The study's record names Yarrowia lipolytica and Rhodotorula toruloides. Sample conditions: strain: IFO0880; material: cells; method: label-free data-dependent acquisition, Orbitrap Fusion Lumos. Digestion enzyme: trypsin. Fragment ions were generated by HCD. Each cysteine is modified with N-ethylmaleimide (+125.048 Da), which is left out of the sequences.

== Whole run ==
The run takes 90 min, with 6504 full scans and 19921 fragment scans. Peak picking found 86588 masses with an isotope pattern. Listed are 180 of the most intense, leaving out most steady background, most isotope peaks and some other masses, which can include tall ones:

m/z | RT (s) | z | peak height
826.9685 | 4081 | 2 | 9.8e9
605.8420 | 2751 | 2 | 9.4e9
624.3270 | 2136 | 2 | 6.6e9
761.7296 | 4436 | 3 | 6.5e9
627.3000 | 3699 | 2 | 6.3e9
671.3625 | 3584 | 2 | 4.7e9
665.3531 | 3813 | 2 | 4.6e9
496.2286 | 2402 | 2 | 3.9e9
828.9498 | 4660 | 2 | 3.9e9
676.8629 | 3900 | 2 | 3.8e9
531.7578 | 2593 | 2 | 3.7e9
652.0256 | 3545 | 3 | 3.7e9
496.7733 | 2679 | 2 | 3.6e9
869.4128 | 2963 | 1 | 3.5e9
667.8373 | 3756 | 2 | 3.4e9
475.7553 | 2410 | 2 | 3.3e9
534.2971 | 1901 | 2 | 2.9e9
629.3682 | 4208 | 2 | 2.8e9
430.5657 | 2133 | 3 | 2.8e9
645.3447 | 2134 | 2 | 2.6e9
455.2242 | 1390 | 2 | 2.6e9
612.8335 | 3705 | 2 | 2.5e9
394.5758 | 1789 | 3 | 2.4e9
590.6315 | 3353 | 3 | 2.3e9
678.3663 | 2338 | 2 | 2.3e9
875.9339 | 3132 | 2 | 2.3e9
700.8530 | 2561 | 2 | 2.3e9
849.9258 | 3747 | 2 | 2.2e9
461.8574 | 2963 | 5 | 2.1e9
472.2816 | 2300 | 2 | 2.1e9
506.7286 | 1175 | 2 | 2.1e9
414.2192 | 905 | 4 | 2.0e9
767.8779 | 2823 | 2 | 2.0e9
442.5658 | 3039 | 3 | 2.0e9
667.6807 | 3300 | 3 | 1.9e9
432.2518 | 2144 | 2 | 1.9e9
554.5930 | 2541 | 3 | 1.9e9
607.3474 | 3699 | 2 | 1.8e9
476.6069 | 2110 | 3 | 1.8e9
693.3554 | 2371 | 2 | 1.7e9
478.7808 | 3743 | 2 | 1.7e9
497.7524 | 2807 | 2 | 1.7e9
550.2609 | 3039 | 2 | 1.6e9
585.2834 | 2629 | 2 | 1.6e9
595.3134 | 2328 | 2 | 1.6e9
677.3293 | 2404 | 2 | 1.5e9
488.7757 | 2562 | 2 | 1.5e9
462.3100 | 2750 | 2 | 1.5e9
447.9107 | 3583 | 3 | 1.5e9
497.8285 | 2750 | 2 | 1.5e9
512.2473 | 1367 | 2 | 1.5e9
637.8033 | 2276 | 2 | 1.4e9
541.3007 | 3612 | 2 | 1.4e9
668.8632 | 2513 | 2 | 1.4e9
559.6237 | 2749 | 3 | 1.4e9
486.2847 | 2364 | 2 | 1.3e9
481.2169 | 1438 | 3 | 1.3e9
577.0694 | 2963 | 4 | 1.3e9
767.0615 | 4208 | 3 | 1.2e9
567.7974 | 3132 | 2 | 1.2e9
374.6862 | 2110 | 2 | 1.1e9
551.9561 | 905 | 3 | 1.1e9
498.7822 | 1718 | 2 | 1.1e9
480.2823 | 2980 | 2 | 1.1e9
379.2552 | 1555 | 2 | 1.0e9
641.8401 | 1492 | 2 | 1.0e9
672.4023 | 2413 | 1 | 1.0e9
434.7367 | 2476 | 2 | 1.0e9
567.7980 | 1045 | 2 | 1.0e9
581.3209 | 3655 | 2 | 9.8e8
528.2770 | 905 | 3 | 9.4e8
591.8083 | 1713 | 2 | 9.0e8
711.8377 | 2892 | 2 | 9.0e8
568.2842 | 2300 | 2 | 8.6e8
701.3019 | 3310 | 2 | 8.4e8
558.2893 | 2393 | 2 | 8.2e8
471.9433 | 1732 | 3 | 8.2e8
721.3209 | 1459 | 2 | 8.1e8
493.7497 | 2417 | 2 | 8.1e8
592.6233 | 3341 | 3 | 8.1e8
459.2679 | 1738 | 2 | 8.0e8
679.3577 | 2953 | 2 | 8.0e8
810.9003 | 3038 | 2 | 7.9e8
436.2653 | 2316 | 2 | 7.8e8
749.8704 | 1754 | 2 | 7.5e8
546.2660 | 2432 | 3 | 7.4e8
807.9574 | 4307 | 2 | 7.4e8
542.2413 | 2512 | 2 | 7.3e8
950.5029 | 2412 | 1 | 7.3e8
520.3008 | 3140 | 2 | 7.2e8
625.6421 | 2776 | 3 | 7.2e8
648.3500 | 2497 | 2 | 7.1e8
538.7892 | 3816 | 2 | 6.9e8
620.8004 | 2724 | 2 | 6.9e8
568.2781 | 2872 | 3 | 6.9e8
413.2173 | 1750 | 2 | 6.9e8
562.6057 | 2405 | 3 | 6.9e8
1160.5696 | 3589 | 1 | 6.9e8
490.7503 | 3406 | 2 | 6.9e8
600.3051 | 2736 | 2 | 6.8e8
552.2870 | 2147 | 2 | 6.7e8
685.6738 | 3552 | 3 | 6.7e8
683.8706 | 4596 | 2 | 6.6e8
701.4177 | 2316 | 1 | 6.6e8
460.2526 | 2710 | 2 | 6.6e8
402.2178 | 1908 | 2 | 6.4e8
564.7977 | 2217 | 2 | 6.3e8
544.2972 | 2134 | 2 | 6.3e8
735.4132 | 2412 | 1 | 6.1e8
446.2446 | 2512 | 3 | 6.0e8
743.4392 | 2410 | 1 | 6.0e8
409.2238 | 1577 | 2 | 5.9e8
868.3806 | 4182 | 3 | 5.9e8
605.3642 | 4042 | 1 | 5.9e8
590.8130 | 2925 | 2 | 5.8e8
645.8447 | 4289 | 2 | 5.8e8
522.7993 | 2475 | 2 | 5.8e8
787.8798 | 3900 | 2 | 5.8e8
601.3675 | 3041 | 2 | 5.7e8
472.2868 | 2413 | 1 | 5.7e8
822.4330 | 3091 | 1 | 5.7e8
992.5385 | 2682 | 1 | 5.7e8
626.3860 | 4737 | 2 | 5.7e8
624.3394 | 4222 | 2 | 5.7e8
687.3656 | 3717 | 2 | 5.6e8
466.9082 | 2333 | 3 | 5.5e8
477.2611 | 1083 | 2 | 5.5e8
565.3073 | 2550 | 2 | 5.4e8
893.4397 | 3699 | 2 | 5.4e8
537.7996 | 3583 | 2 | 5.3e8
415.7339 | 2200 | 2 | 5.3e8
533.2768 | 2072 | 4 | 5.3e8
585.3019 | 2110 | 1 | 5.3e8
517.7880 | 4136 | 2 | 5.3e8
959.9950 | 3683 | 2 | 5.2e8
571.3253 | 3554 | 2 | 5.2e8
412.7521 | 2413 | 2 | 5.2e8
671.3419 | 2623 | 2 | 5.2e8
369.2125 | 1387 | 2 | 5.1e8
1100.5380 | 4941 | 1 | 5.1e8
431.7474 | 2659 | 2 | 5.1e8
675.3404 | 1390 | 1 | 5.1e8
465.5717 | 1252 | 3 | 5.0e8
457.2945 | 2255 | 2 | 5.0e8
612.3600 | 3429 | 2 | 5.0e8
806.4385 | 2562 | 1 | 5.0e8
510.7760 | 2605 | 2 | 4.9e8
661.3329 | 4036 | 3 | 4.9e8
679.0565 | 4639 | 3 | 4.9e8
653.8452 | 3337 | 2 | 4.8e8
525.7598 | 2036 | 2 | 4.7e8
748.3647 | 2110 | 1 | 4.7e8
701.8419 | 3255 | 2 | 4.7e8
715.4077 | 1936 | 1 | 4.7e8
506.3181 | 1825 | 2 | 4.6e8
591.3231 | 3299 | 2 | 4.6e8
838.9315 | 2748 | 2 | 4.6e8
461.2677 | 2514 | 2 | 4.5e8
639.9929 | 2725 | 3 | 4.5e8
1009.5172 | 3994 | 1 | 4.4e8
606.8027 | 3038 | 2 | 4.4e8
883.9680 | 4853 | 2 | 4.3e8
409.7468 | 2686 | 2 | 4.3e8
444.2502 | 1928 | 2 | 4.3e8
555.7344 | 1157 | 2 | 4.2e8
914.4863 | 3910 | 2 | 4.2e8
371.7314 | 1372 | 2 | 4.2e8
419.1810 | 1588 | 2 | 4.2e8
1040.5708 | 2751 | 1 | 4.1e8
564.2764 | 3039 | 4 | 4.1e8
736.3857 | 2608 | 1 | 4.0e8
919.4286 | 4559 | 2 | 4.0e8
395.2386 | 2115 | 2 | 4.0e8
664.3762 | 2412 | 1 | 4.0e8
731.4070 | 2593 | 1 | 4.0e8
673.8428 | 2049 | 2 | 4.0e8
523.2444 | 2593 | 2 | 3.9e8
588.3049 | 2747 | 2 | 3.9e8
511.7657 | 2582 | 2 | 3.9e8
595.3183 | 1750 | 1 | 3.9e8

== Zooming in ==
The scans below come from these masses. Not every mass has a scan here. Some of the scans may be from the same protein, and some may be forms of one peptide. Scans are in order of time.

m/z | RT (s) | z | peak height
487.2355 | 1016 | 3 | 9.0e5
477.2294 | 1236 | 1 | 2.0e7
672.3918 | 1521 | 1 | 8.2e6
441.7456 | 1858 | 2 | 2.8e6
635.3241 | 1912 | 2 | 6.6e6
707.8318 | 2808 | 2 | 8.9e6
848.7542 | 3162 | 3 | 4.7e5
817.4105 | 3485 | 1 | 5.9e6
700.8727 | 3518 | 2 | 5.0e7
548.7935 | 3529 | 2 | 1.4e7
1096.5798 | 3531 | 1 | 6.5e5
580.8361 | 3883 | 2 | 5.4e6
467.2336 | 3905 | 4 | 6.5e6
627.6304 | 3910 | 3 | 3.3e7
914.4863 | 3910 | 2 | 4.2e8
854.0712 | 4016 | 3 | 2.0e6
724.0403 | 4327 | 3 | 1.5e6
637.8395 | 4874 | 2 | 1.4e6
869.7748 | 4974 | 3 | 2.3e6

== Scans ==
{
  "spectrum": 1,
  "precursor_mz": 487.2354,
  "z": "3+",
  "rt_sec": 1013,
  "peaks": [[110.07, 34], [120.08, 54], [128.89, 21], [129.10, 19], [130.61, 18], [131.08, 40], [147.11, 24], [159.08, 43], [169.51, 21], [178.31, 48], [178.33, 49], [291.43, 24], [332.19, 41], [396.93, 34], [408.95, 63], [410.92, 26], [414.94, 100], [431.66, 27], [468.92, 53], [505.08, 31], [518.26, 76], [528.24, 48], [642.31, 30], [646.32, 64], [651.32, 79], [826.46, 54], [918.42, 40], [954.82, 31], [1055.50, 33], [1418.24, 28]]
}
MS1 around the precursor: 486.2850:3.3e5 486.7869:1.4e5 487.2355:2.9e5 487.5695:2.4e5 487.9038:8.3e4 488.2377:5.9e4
Peak labels:
* 147.11 = y(1)
* 332.19 = y(4)
* 518.26 = y(6)
* 646.32 = y(8)
* 918.42 = y(11)
* 1055.50 = y(12)
* 528.24 = y(12)++
* 651.32 = y(14)++
* 159.08 = b(2)
* 642.31 = y(14)-H2O++
* 131.08 = a(2)
* 110.07 = Imm-H
* 120.08 = Imm-F
Best match: GTFVHSGQGAGEGGAK (prob. 90%)

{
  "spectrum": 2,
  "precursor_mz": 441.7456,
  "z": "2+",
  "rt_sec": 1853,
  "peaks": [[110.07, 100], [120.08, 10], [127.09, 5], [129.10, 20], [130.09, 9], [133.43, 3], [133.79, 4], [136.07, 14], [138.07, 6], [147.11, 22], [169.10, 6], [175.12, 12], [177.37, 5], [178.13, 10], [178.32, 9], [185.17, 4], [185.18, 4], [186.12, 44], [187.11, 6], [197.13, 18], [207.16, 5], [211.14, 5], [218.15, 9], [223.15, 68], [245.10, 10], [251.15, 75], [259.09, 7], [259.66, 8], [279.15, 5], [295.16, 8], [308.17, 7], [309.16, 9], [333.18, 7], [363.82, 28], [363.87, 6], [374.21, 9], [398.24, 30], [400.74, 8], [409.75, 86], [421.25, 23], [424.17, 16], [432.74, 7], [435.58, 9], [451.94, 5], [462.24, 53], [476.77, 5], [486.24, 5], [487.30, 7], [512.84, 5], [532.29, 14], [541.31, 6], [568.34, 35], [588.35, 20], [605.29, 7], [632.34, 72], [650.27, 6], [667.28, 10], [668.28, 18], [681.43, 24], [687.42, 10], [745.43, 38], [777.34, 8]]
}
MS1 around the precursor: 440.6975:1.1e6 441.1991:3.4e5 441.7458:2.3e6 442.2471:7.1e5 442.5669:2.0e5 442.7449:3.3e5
Peak labels:
* 147.11 = y(1)
* 218.15 = y(2)
* 462.24 = y(4)
* 632.34 = y(6)
* 745.43 = y(7)
* 251.15 = b(2)
* 308.17 = b(3)
* 421.25 = b(4)
* 259.66 = b(5)++
* 333.18 = b(6)++
* 129.10 = y(1)-H2O
* 130.09 = y(1)-NH3
* 398.24 = y(4)-CH4SO
* 568.34 = y(6)-CH4SO
* 681.43 = y(7)-CH4SO
* 223.15 = a(2)
* 409.75 = prec-CH4SO++
* 432.74 = prec-H2O++
* 211.14 = int. LP
* 245.10 = int. PM(ox)
* 110.07 = Imm-H
Best match: HLGLPM(ox)AK (prob. 99%)

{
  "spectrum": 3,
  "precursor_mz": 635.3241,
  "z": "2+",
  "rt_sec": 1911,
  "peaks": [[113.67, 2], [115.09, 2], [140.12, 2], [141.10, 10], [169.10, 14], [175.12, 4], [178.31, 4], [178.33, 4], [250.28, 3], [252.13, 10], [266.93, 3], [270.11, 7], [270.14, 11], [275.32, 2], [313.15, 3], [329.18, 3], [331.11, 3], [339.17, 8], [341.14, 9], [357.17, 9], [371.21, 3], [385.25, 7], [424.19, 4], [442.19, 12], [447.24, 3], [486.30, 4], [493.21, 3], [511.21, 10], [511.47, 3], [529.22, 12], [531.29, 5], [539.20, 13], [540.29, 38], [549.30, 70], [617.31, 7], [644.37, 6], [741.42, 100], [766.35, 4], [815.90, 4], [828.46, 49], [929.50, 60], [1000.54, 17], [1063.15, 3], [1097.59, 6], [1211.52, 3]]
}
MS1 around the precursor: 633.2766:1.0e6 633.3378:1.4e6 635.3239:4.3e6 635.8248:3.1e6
Peak labels:
* 175.12 = y(1)
* 385.25 = y(3)
* 486.30 = y(4)
* 644.37 = y(6)
* 741.42 = y(7)
* 371.21 = y(7)++
* 828.46 = y(8)
* 929.50 = y(9)
* 1000.54 = y(10)
* 1097.59 = y(11)
* 549.30 = y(11)++
* 270.11 = b(3)
* 341.14 = b(4)
* 442.19 = b(5)
* 529.22 = b(6)
* 540.29 = y(11)-H2O++
* 424.19 = b(5)-H2O
* 511.21 = b(6)-H2O
* 313.15 = a(4)
* 141.10 = int. PA-CO
* 169.10 = int. PA
* 252.13 = int. PAT-H2O
* 270.14 = int. PAT
* 357.17 = int. PATS
Best match: GDPATSPASTPIR (prob. 99%)

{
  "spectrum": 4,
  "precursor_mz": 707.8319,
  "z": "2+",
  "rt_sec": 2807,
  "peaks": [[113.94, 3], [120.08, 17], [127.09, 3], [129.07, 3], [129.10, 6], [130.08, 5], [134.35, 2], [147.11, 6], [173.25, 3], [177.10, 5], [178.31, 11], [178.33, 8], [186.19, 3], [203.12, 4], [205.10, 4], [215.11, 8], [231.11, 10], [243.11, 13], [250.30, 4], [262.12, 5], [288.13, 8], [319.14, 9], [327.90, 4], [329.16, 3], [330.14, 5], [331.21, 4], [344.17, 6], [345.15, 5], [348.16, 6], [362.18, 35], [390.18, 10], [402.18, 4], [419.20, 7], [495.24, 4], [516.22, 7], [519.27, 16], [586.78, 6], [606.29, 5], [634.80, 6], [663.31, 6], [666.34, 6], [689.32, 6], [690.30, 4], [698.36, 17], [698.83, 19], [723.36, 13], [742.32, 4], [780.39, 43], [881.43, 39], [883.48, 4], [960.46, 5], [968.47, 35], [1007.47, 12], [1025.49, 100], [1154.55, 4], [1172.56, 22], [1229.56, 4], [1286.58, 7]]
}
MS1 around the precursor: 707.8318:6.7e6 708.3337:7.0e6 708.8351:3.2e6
Peak labels:
* 147.11 = y(1)
* 519.27 = y(5)
* 666.34 = y(6)
* 723.36 = y(7)
* 780.39 = y(8)
* 881.43 = y(9)
* 968.47 = y(10)
* 1025.49 = y(11)
* 1172.56 = y(12)
* 586.78 = y(12)++
* 1229.56 = y(13)
* 1286.58 = y(14)
* 129.07 = b(2)
* 243.11 = b(4)
* 390.18 = b(5)
* 129.10 = y(1)-H2O
* 130.08 = y(1)-NH3
* 1007.47 = y(11)-H2O
* 1154.55 = y(12)-H2O
* 606.29 = y(13)-H2O++
* 634.80 = y(14)-H2O++
* 516.22 = b(7)-H2O
* 215.11 = a(4)
* 362.18 = a(5)
* 698.83 = prec-H2O++
* 177.10 = int. GF-CO
* 205.10 = int. GF
* 262.12 = int. GGF
* 319.14 = int. GGFG
* 120.08 = Imm-F
Best match: GAGGFGSTGGFGVSEK (prob. 99%)

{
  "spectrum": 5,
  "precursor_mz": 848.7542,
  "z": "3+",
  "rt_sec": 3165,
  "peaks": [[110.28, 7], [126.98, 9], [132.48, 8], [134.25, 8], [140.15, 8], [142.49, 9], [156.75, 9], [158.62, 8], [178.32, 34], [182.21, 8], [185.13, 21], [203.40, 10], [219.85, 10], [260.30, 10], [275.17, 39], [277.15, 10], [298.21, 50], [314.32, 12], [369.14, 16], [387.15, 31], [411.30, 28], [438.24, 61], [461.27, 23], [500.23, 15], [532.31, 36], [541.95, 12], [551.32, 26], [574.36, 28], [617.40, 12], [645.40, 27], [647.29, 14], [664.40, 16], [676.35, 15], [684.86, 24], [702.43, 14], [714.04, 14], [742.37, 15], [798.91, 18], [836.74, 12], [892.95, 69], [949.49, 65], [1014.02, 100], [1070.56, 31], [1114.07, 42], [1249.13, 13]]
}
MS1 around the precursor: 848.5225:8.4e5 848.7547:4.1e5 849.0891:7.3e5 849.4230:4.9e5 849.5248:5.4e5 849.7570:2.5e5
Peak labels:
* 684.86 = y(13)++
* 742.37 = y(14)++
* 798.91 = y(15)++
* 892.95 = y(17)++
* 949.49 = y(18)++
* 1014.02 = y(19)++
* 1070.56 = y(20)++
* 1114.07 = y(21)++
* 647.29 = b(6)
* 676.35 = y(13)-NH3++
* 387.15 = b(4)-H2O
Best match: (ac)-SSTSIELSTLDHTSTAPSRAPSTR (prob. 90%)

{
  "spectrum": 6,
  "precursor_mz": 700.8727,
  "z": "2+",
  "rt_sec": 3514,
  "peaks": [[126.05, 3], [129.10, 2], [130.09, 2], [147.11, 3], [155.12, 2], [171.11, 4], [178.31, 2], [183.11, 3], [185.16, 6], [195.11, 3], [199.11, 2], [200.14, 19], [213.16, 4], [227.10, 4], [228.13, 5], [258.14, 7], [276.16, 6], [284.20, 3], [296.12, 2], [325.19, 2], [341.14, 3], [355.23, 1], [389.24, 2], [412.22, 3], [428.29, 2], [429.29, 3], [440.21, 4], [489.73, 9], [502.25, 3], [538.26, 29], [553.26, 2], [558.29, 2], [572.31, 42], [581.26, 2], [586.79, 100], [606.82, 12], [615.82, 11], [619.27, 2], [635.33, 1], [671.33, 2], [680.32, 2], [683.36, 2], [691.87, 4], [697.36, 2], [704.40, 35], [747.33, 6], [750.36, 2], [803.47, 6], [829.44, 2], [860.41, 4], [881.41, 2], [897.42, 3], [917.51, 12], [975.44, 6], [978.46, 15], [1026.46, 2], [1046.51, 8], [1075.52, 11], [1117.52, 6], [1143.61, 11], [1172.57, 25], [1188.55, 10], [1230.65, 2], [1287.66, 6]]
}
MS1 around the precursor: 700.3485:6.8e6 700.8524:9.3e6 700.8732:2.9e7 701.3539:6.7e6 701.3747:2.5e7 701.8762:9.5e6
Peak labels:
* 147.11 = y(1)
* 276.16 = y(2)
* 389.24 = y(3)
* 704.40 = y(6)
* 803.47 = y(7)
* 917.51 = y(8)
* 1143.61 = y(10)
* 572.31 = y(10)++
* 615.82 = y(11)++
* 1287.66 = y(12)
* 171.11 = b(2)
* 258.14 = b(3)
* 697.36 = b(7)
* 129.10 = y(1)-H2O
* 130.09 = y(1)-NH3
* 606.82 = y(11)-H2O++
* 635.33 = y(12)-H2O++
* 581.26 = b(6)-NH3
* 680.32 = b(7)-NH3
* 691.87 = prec-H2O++
* 341.14 = int. PEN
* 440.21 = int. PENV
* 558.29 = int. PAFIE
Best match: IGSPENVPAFIEK (prob. 99%)
Likely also present: VLAAADIQADEER, 2+, precursor 700.85. Ions: b(2) 213.16, b(3) 284.20, b(4) 355.23, y(5) 619.27, y(6) 747.33, y(7) 860.41, y(8) 975.44, y(10) 1117.52, y(11) 1188.55

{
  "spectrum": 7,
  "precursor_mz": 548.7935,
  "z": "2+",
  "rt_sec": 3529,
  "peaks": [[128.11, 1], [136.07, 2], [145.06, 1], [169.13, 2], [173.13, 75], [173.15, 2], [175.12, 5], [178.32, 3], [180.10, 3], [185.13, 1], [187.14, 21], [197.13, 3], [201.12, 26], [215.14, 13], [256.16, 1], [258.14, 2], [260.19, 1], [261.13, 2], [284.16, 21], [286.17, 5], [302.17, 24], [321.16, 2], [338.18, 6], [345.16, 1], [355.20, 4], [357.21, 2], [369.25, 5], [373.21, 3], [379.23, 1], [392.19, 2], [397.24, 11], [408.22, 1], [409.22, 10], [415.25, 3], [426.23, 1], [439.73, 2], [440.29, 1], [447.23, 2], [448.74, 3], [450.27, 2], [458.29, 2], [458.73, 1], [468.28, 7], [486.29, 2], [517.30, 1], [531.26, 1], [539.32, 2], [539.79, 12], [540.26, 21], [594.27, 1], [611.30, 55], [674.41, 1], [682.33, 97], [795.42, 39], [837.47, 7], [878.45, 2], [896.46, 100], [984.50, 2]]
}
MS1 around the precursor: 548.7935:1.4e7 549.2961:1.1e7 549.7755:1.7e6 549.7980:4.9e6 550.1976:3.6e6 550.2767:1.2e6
Peak labels:
* 175.12 = y(1)
* 338.18 = y(2)
* 409.22 = y(3)
* 540.26 = y(4)
* 611.30 = y(5)
* 682.33 = y(6)
* 795.42 = y(7)
* 896.46 = y(8)
* 448.74 = y(8)++
* 201.12 = b(2)
* 302.17 = b(3)
* 415.25 = b(4)
* 486.29 = b(5)
* 321.16 = y(2)-NH3
* 392.19 = y(3)-NH3
* 594.27 = y(5)-NH3
* 878.45 = y(8)-H2O
* 439.73 = y(8)-H2O++
* 284.16 = b(3)-H2O
* 397.24 = b(4)-H2O
* 468.28 = b(5)-H2O
* 539.32 = b(6)-H2O
* 173.13 = a(2)
* 458.29 = a(5)
* 539.79 = prec-H2O++
* 185.13 = int. LA
* 187.14 = int. IT-CO
* 197.13 = int. IT-H2O
* 215.14 = int. IT
* 256.16 = int. LAA
* 286.17 = int. TLA
* 345.16 = int. AAMA
* 357.21 = int. TLAA
* 136.07 = Imm-Y
Best match: SITLAAMAYR (prob. 99%)

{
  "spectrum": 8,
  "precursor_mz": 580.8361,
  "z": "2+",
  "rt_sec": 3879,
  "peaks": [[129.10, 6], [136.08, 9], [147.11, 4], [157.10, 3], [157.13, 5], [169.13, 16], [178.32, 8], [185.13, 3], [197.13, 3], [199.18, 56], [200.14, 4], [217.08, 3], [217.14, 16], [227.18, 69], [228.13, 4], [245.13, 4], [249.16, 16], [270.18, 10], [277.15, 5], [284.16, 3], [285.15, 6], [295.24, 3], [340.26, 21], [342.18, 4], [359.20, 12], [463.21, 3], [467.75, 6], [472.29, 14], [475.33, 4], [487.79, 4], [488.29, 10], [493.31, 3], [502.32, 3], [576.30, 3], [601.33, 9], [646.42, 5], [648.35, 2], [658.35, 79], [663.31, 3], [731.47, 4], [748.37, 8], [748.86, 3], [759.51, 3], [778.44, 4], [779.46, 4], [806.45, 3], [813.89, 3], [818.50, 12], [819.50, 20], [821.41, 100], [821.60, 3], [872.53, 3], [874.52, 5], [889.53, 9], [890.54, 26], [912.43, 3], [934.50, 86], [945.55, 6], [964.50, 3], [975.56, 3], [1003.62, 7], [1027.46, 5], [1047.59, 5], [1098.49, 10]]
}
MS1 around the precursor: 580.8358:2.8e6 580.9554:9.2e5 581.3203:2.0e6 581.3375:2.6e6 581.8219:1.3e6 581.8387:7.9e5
Peak labels:
* 359.20 = y(3)
* 472.29 = y(4)
* 601.33 = y(5)
* 658.35 = y(6)
* 821.41 = y(7)
* 934.50 = y(8)
* 467.75 = y(8)++
* 1047.59 = y(9)
* 227.18 = b(2)
* 340.26 = b(3)
* 342.18 = y(3)-NH3
* 199.18 = a(2)
* 249.16 = int. LY-CO
* 277.15 = int. LY
* 463.21 = int. LYGE
* 136.08 = Imm-Y
Best match: LLLYGELPSR (prob. 99%)

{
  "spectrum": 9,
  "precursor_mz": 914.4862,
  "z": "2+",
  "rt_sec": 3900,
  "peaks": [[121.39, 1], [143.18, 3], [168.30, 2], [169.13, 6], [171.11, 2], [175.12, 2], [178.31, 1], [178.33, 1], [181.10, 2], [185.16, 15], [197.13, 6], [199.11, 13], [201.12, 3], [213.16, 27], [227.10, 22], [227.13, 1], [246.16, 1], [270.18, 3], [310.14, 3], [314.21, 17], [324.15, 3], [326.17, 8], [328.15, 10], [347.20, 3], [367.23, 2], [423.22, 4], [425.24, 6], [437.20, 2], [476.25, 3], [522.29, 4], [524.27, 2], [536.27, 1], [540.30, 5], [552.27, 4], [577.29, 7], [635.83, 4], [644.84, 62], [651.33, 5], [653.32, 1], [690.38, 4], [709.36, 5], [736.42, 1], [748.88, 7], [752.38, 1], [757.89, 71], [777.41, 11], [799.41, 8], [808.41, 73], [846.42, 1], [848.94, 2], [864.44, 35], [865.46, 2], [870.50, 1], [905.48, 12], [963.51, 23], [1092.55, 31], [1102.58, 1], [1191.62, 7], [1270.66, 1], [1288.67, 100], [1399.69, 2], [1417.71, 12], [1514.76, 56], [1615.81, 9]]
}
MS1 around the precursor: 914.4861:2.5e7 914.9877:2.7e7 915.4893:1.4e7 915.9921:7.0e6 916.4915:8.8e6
Peak labels:
* 175.12 = y(1)
* 246.16 = y(2)
* 347.20 = y(3)
* 476.25 = y(4)
* 577.29 = y(5)
* 690.38 = y(6)
* 777.41 = y(7)
* 864.44 = y(8)
* 963.51 = y(9)
* 1092.55 = y(10)
* 1191.62 = y(11)
* 1288.67 = y(12)
* 644.84 = y(12)++
* 1417.71 = y(13)
* 709.36 = y(13)++
* 1514.76 = y(14)
* 757.89 = y(14)++
* 1615.81 = y(15)
* 808.41 = y(15)++
* 213.16 = b(2)
* 314.21 = b(3)
* 540.30 = b(5)
* 736.42 = b(7)
* 846.42 = y(8)-H2O
* 1270.66 = y(12)-H2O
* 635.83 = y(12)-H2O++
* 1399.69 = y(13)-H2O
* 748.88 = y(14)-H2O++
* 799.41 = y(15)-H2O++
* 848.94 = y(16)-H2O++
* 522.29 = b(5)-H2O
* 185.16 = a(2)
* 905.48 = prec-H2O++
* 169.13 = int. PV-CO
* 171.11 = int. TP-CO
* 181.10 = int. TP-H2O
* 197.13 = int. PV
* 199.11 = int. TP
* 201.12 = int. VT
* 227.10 = int. PE
* 310.14 = int. TPE-H2O
* 324.15 = int. PEP
* 326.17 = int. EPV
* 328.15 = int. TPE
* 423.22 = int. PEPV
* 425.24 = int. PVEV
* 552.27 = int. PEPVE
* 651.33 = int. PEPVEV
Best match: IVTPEPVEVSSLTETAR (prob. 99%)

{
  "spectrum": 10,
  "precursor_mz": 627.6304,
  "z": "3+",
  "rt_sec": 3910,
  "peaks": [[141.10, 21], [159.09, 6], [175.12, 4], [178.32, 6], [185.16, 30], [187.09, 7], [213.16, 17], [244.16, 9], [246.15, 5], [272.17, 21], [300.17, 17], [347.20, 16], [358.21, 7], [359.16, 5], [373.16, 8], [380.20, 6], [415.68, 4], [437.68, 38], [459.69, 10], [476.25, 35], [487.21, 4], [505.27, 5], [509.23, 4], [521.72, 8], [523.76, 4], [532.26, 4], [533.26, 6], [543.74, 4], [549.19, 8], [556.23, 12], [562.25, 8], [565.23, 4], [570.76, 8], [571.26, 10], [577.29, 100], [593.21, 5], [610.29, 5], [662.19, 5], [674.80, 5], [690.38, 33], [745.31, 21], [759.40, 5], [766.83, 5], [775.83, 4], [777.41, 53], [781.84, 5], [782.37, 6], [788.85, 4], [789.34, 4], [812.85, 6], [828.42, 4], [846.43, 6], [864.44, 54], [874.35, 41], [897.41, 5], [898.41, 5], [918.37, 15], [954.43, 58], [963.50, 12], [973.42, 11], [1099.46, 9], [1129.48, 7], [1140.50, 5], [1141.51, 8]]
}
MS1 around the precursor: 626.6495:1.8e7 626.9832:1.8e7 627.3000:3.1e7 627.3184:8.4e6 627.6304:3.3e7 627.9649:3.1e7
Against scan 9, this peptide measures about 52.91 Da heavier. Shared peaks include that scan's y(2), y(3), y(4), y(5), y(6), y(7), y(8) and y(9). Moved by the same mass: scan 9's b(5) to 593.21, b(7) to 789.34.
Peak labels:
* 175.12 = y(1)
* 246.15 = y(2)
* 347.20 = y(3)
* 476.25 = y(4)
* 577.29 = y(5)
* 690.38 = y(6)
* 777.41 = y(7)
* 864.44 = y(8)
* 963.50 = y(9)
* 213.16 = b(2)
* 593.21 = b(5)
* 789.34 = b(7)
* 918.37 = b(8)
* 759.40 = y(7)-H2O
* 380.20 = y(7)-H2O++
* 846.43 = y(8)-H2O
* 775.83 = y(14)-NH3++
* 185.16 = a(2)
Best match: IVTPEPVEVSSLTETAR, carrying an iron(III) ion in place of three protons (+52.911 Da) at an undetermined site (prob. 90%)

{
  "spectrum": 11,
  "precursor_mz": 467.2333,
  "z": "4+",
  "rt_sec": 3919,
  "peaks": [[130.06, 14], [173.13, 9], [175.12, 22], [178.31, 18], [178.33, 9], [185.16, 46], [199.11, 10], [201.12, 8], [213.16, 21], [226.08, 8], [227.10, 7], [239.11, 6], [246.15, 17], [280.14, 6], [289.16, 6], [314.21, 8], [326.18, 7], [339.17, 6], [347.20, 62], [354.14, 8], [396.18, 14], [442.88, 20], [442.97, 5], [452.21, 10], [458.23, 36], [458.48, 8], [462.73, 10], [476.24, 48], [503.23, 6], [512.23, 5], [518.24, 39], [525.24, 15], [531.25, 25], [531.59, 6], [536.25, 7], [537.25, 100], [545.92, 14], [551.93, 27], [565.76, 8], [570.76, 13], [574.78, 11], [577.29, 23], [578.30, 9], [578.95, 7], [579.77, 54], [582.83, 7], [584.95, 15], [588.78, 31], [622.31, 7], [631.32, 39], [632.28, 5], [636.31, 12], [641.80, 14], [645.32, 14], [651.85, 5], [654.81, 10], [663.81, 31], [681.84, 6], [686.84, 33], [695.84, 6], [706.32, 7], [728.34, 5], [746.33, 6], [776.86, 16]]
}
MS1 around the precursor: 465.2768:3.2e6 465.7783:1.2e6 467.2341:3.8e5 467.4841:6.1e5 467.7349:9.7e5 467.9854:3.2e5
Against scan 9, this peptide measures about 37.95 Da heavier. The peaks in common include that scan's b(2), b(3), y(1), y(2), y(3), y(4) and y(5). Shifted by that mass, divided by the ion's charge: that scan's y(12)++ to 663.81, y(13)++ to 728.34, y(14)++ to 776.86.
Peak labels:
* 175.12 = y(1)
* 246.15 = y(2)
* 347.20 = y(3)
* 476.24 = y(4)
* 577.29 = y(5)
* 565.76 = y(10)++
* 663.81 = y(12)++
* 728.34 = y(13)++
* 776.86 = y(14)++
* 213.16 = b(2)
* 314.21 = b(3)
* 458.23 = y(4)-H2O
* 280.14 = y(5)-H2O++
* 654.81 = y(12)-H2O++
* 185.16 = a(2)
* 462.73 = prec-H2O++++
Best match: IVTPEPVEVSSLTETAR with a calcium ion in place of two protons (+37.947 Da); the site is not settled (prob. 90%)

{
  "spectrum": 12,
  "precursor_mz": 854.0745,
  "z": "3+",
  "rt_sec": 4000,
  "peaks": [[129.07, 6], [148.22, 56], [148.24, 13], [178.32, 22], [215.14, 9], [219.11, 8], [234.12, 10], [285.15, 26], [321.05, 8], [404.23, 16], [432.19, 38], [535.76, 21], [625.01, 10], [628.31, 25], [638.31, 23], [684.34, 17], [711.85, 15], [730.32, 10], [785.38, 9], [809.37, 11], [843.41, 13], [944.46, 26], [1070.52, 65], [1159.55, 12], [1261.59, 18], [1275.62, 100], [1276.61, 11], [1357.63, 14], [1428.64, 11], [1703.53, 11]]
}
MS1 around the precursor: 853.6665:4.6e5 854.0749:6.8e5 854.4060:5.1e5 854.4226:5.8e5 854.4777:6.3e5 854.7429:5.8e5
Peak labels:
* 684.34 = y(6)
* 785.38 = y(7)
* 1070.52 = y(10)
* 535.76 = y(10)++
* 1357.63 = y(13)
* 1428.64 = y(14)
* 1159.55 = y(22)++
* 215.14 = a(2)
Best match: LEQDLDFASLASAEPSTTPSTSHR (prob. 90%)

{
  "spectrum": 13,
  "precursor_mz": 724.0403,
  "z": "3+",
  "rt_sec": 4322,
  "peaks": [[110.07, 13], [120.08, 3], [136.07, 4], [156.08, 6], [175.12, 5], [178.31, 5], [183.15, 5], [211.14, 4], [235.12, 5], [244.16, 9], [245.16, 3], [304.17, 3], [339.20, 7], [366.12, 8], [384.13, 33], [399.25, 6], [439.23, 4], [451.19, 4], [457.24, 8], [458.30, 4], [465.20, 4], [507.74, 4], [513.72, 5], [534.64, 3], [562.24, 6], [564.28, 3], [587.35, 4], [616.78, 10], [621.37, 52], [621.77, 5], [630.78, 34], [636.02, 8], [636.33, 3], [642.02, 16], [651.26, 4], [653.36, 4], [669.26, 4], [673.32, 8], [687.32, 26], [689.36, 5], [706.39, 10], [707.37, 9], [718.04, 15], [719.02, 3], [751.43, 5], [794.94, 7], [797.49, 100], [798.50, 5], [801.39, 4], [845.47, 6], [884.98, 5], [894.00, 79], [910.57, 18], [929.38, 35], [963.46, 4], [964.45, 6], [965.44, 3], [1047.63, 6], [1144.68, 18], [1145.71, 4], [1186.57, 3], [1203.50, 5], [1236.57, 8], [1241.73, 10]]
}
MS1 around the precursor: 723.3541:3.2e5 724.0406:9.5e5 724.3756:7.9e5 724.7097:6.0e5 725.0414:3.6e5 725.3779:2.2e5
Peak labels: nothing assigned
Best match: no confident match

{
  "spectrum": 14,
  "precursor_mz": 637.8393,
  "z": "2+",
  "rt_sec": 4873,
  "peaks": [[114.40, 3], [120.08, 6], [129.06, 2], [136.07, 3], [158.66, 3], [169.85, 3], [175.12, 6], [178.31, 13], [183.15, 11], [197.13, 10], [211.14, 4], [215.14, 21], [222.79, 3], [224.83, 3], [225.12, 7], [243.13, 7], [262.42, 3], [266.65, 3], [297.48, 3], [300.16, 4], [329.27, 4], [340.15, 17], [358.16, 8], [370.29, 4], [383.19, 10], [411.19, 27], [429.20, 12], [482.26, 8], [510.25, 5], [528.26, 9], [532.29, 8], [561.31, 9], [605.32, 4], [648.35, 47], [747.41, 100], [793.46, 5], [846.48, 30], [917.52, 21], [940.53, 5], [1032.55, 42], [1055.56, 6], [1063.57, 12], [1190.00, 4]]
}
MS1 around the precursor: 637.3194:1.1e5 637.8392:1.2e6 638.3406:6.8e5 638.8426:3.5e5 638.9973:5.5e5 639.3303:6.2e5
Peak labels:
* 175.12 = y(1)
* 561.31 = y(4)
* 648.35 = y(5)
* 747.41 = y(6)
* 846.48 = y(7)
* 917.52 = y(8)
* 1032.55 = y(9)
* 243.13 = b(2)
* 358.16 = b(3)
* 429.20 = b(4)
* 528.26 = b(5)
* 225.12 = b(2)-H2O
* 340.15 = b(3)-H2O
* 411.19 = b(4)-H2O
* 510.25 = b(5)-H2O
* 215.14 = a(2)
* 300.16 = int. LDA
Best match: ELDAVVSSWLR (prob. 99%)

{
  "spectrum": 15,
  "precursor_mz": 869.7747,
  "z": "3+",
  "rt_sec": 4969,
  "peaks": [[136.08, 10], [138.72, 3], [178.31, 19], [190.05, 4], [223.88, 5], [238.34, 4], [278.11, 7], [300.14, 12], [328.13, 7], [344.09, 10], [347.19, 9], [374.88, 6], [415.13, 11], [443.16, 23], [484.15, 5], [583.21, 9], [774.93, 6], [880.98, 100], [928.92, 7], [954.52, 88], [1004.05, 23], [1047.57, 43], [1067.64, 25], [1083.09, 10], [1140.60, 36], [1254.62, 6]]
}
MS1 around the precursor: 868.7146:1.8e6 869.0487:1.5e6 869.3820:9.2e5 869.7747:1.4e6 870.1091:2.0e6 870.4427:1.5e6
Peak labels:
* 347.19 = y(3)
* 1067.64 = y(11)
* 774.93 = y(16)++
* 880.98 = y(18)++
* 954.52 = y(19)++
* 1004.05 = y(20)++
* 1047.57 = y(21)++
* 1083.09 = y(22)++
* 1140.60 = y(23)++
* 1254.62 = y(24)++
* 328.13 = b(2)
* 443.16 = b(3)
* 583.21 = b(5)-H2O
* 300.14 = a(2)
* 344.09 = int. CD
* 415.13 = int. CDA
Best match: VCDASVFPDTVSGHPVAAVIAVAEK (prob. 90%)

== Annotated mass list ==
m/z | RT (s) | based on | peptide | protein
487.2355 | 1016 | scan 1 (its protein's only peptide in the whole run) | GTFVHSGQGAGEGGAK | Uncharacterized protein (A0A2T0A5S4) (rests on one peptide)
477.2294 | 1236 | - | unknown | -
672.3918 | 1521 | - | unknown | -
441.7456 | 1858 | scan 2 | HLGLPM(ox)AK | threonine synthase (A0A0K3CJ45)
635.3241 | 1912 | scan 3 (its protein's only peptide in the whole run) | GDPATSPASTPIR | tRNA A64-2'-O-ribosylphosphate transferase (A0A0K3CP49) (rests on one peptide)
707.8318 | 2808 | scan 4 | GAGGFGSTGGFGVSEK | Deoxyuridine 5'-triphosphate nucleotidohydrolase (A0A0K3C3K0)
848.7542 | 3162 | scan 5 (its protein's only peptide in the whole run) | (ac)-SSTSIELSTLDHTSTAPSRAPSTR | BY PROTMAP: gi|472585679|gb|EMS23230.1| MFS transporter, monocarboxylic acid transporter [Rhodosporidium toruloides NP11] gi|647400634|emb|CDR46293.1| RHTO0S12e02498g1_1 [Rhodosporidium toruloides] (A0A0K3CU22) (rests on one peptide)
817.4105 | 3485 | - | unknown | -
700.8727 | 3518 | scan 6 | IGSPENVPAFIEK | Citrate synthase (A0A511KHA7)
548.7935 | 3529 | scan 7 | SITLAAMAYR | Citrate synthase (A0A511KHA7)
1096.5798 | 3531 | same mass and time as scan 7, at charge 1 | SITLAAMAYR | Citrate synthase (A0A511KHA7)
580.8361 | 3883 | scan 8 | LLLYGELPSR | Citrate synthase (A0A511KHA7)
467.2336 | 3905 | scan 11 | IVTPEPVEVSSLTETAR and a calcium ion in place of two protons (+37.947 Da), position not fixed by the fragments | Deoxyuridine 5'-triphosphate nucleotidohydrolase (A0A0K3C3K0)
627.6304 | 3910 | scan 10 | IVTPEPVEVSSLTETAR, carrying an iron(III) ion in place of three protons (+52.911 Da) at an undetermined site | Deoxyuridine 5'-triphosphate nucleotidohydrolase (A0A0K3C3K0)
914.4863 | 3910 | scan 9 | IVTPEPVEVSSLTETAR | Deoxyuridine 5'-triphosphate nucleotidohydrolase (A0A0K3C3K0)
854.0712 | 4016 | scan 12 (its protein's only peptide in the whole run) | LEQDLDFASLASAEPSTTPSTSHR | BY PROTMAP: gi|472587300|gb|EMS24799.1| AAA family ATPase [Rhodosporidium toruloides NP11] gi|647401227|emb|CDR47317.1| RHTO0S14e02102g1_1 [Rhodosporidium toruloides] (A0A0K3CA80) (rests on one peptide)
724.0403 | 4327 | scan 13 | unknown | -
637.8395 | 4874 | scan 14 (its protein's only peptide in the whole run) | ELDAVVSSWLR | Nonribosomal peptide synthetase 4 (A0A0K3CCY9) (rests on one peptide)
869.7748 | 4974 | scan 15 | VCDASVFPDTVSGHPVAAVIAVAEK | BY PROTMAP: gi|647402285|emb|CDR48567.1| RHTO0S18e02960g1_1 [Rhodosporidium toruloides] (A0A0K3CCW3)

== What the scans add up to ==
- Scans 4, 9, 10 and 11: 2 peptides of Deoxyuridine 5'-triphosphate nucleotidohydrolase (FGENESH: predicted gene_1.30, A0A0K3C3K0). These scans cover residues 208-240 of its 259 residues.
- Scans 6, 7 and 8: 3 peptides of Citrate synthase (Rt10032_c07g3322, A0A511KHA7). These scans cover residues 108-117, 200-209 and 310-322 of its 488 residues.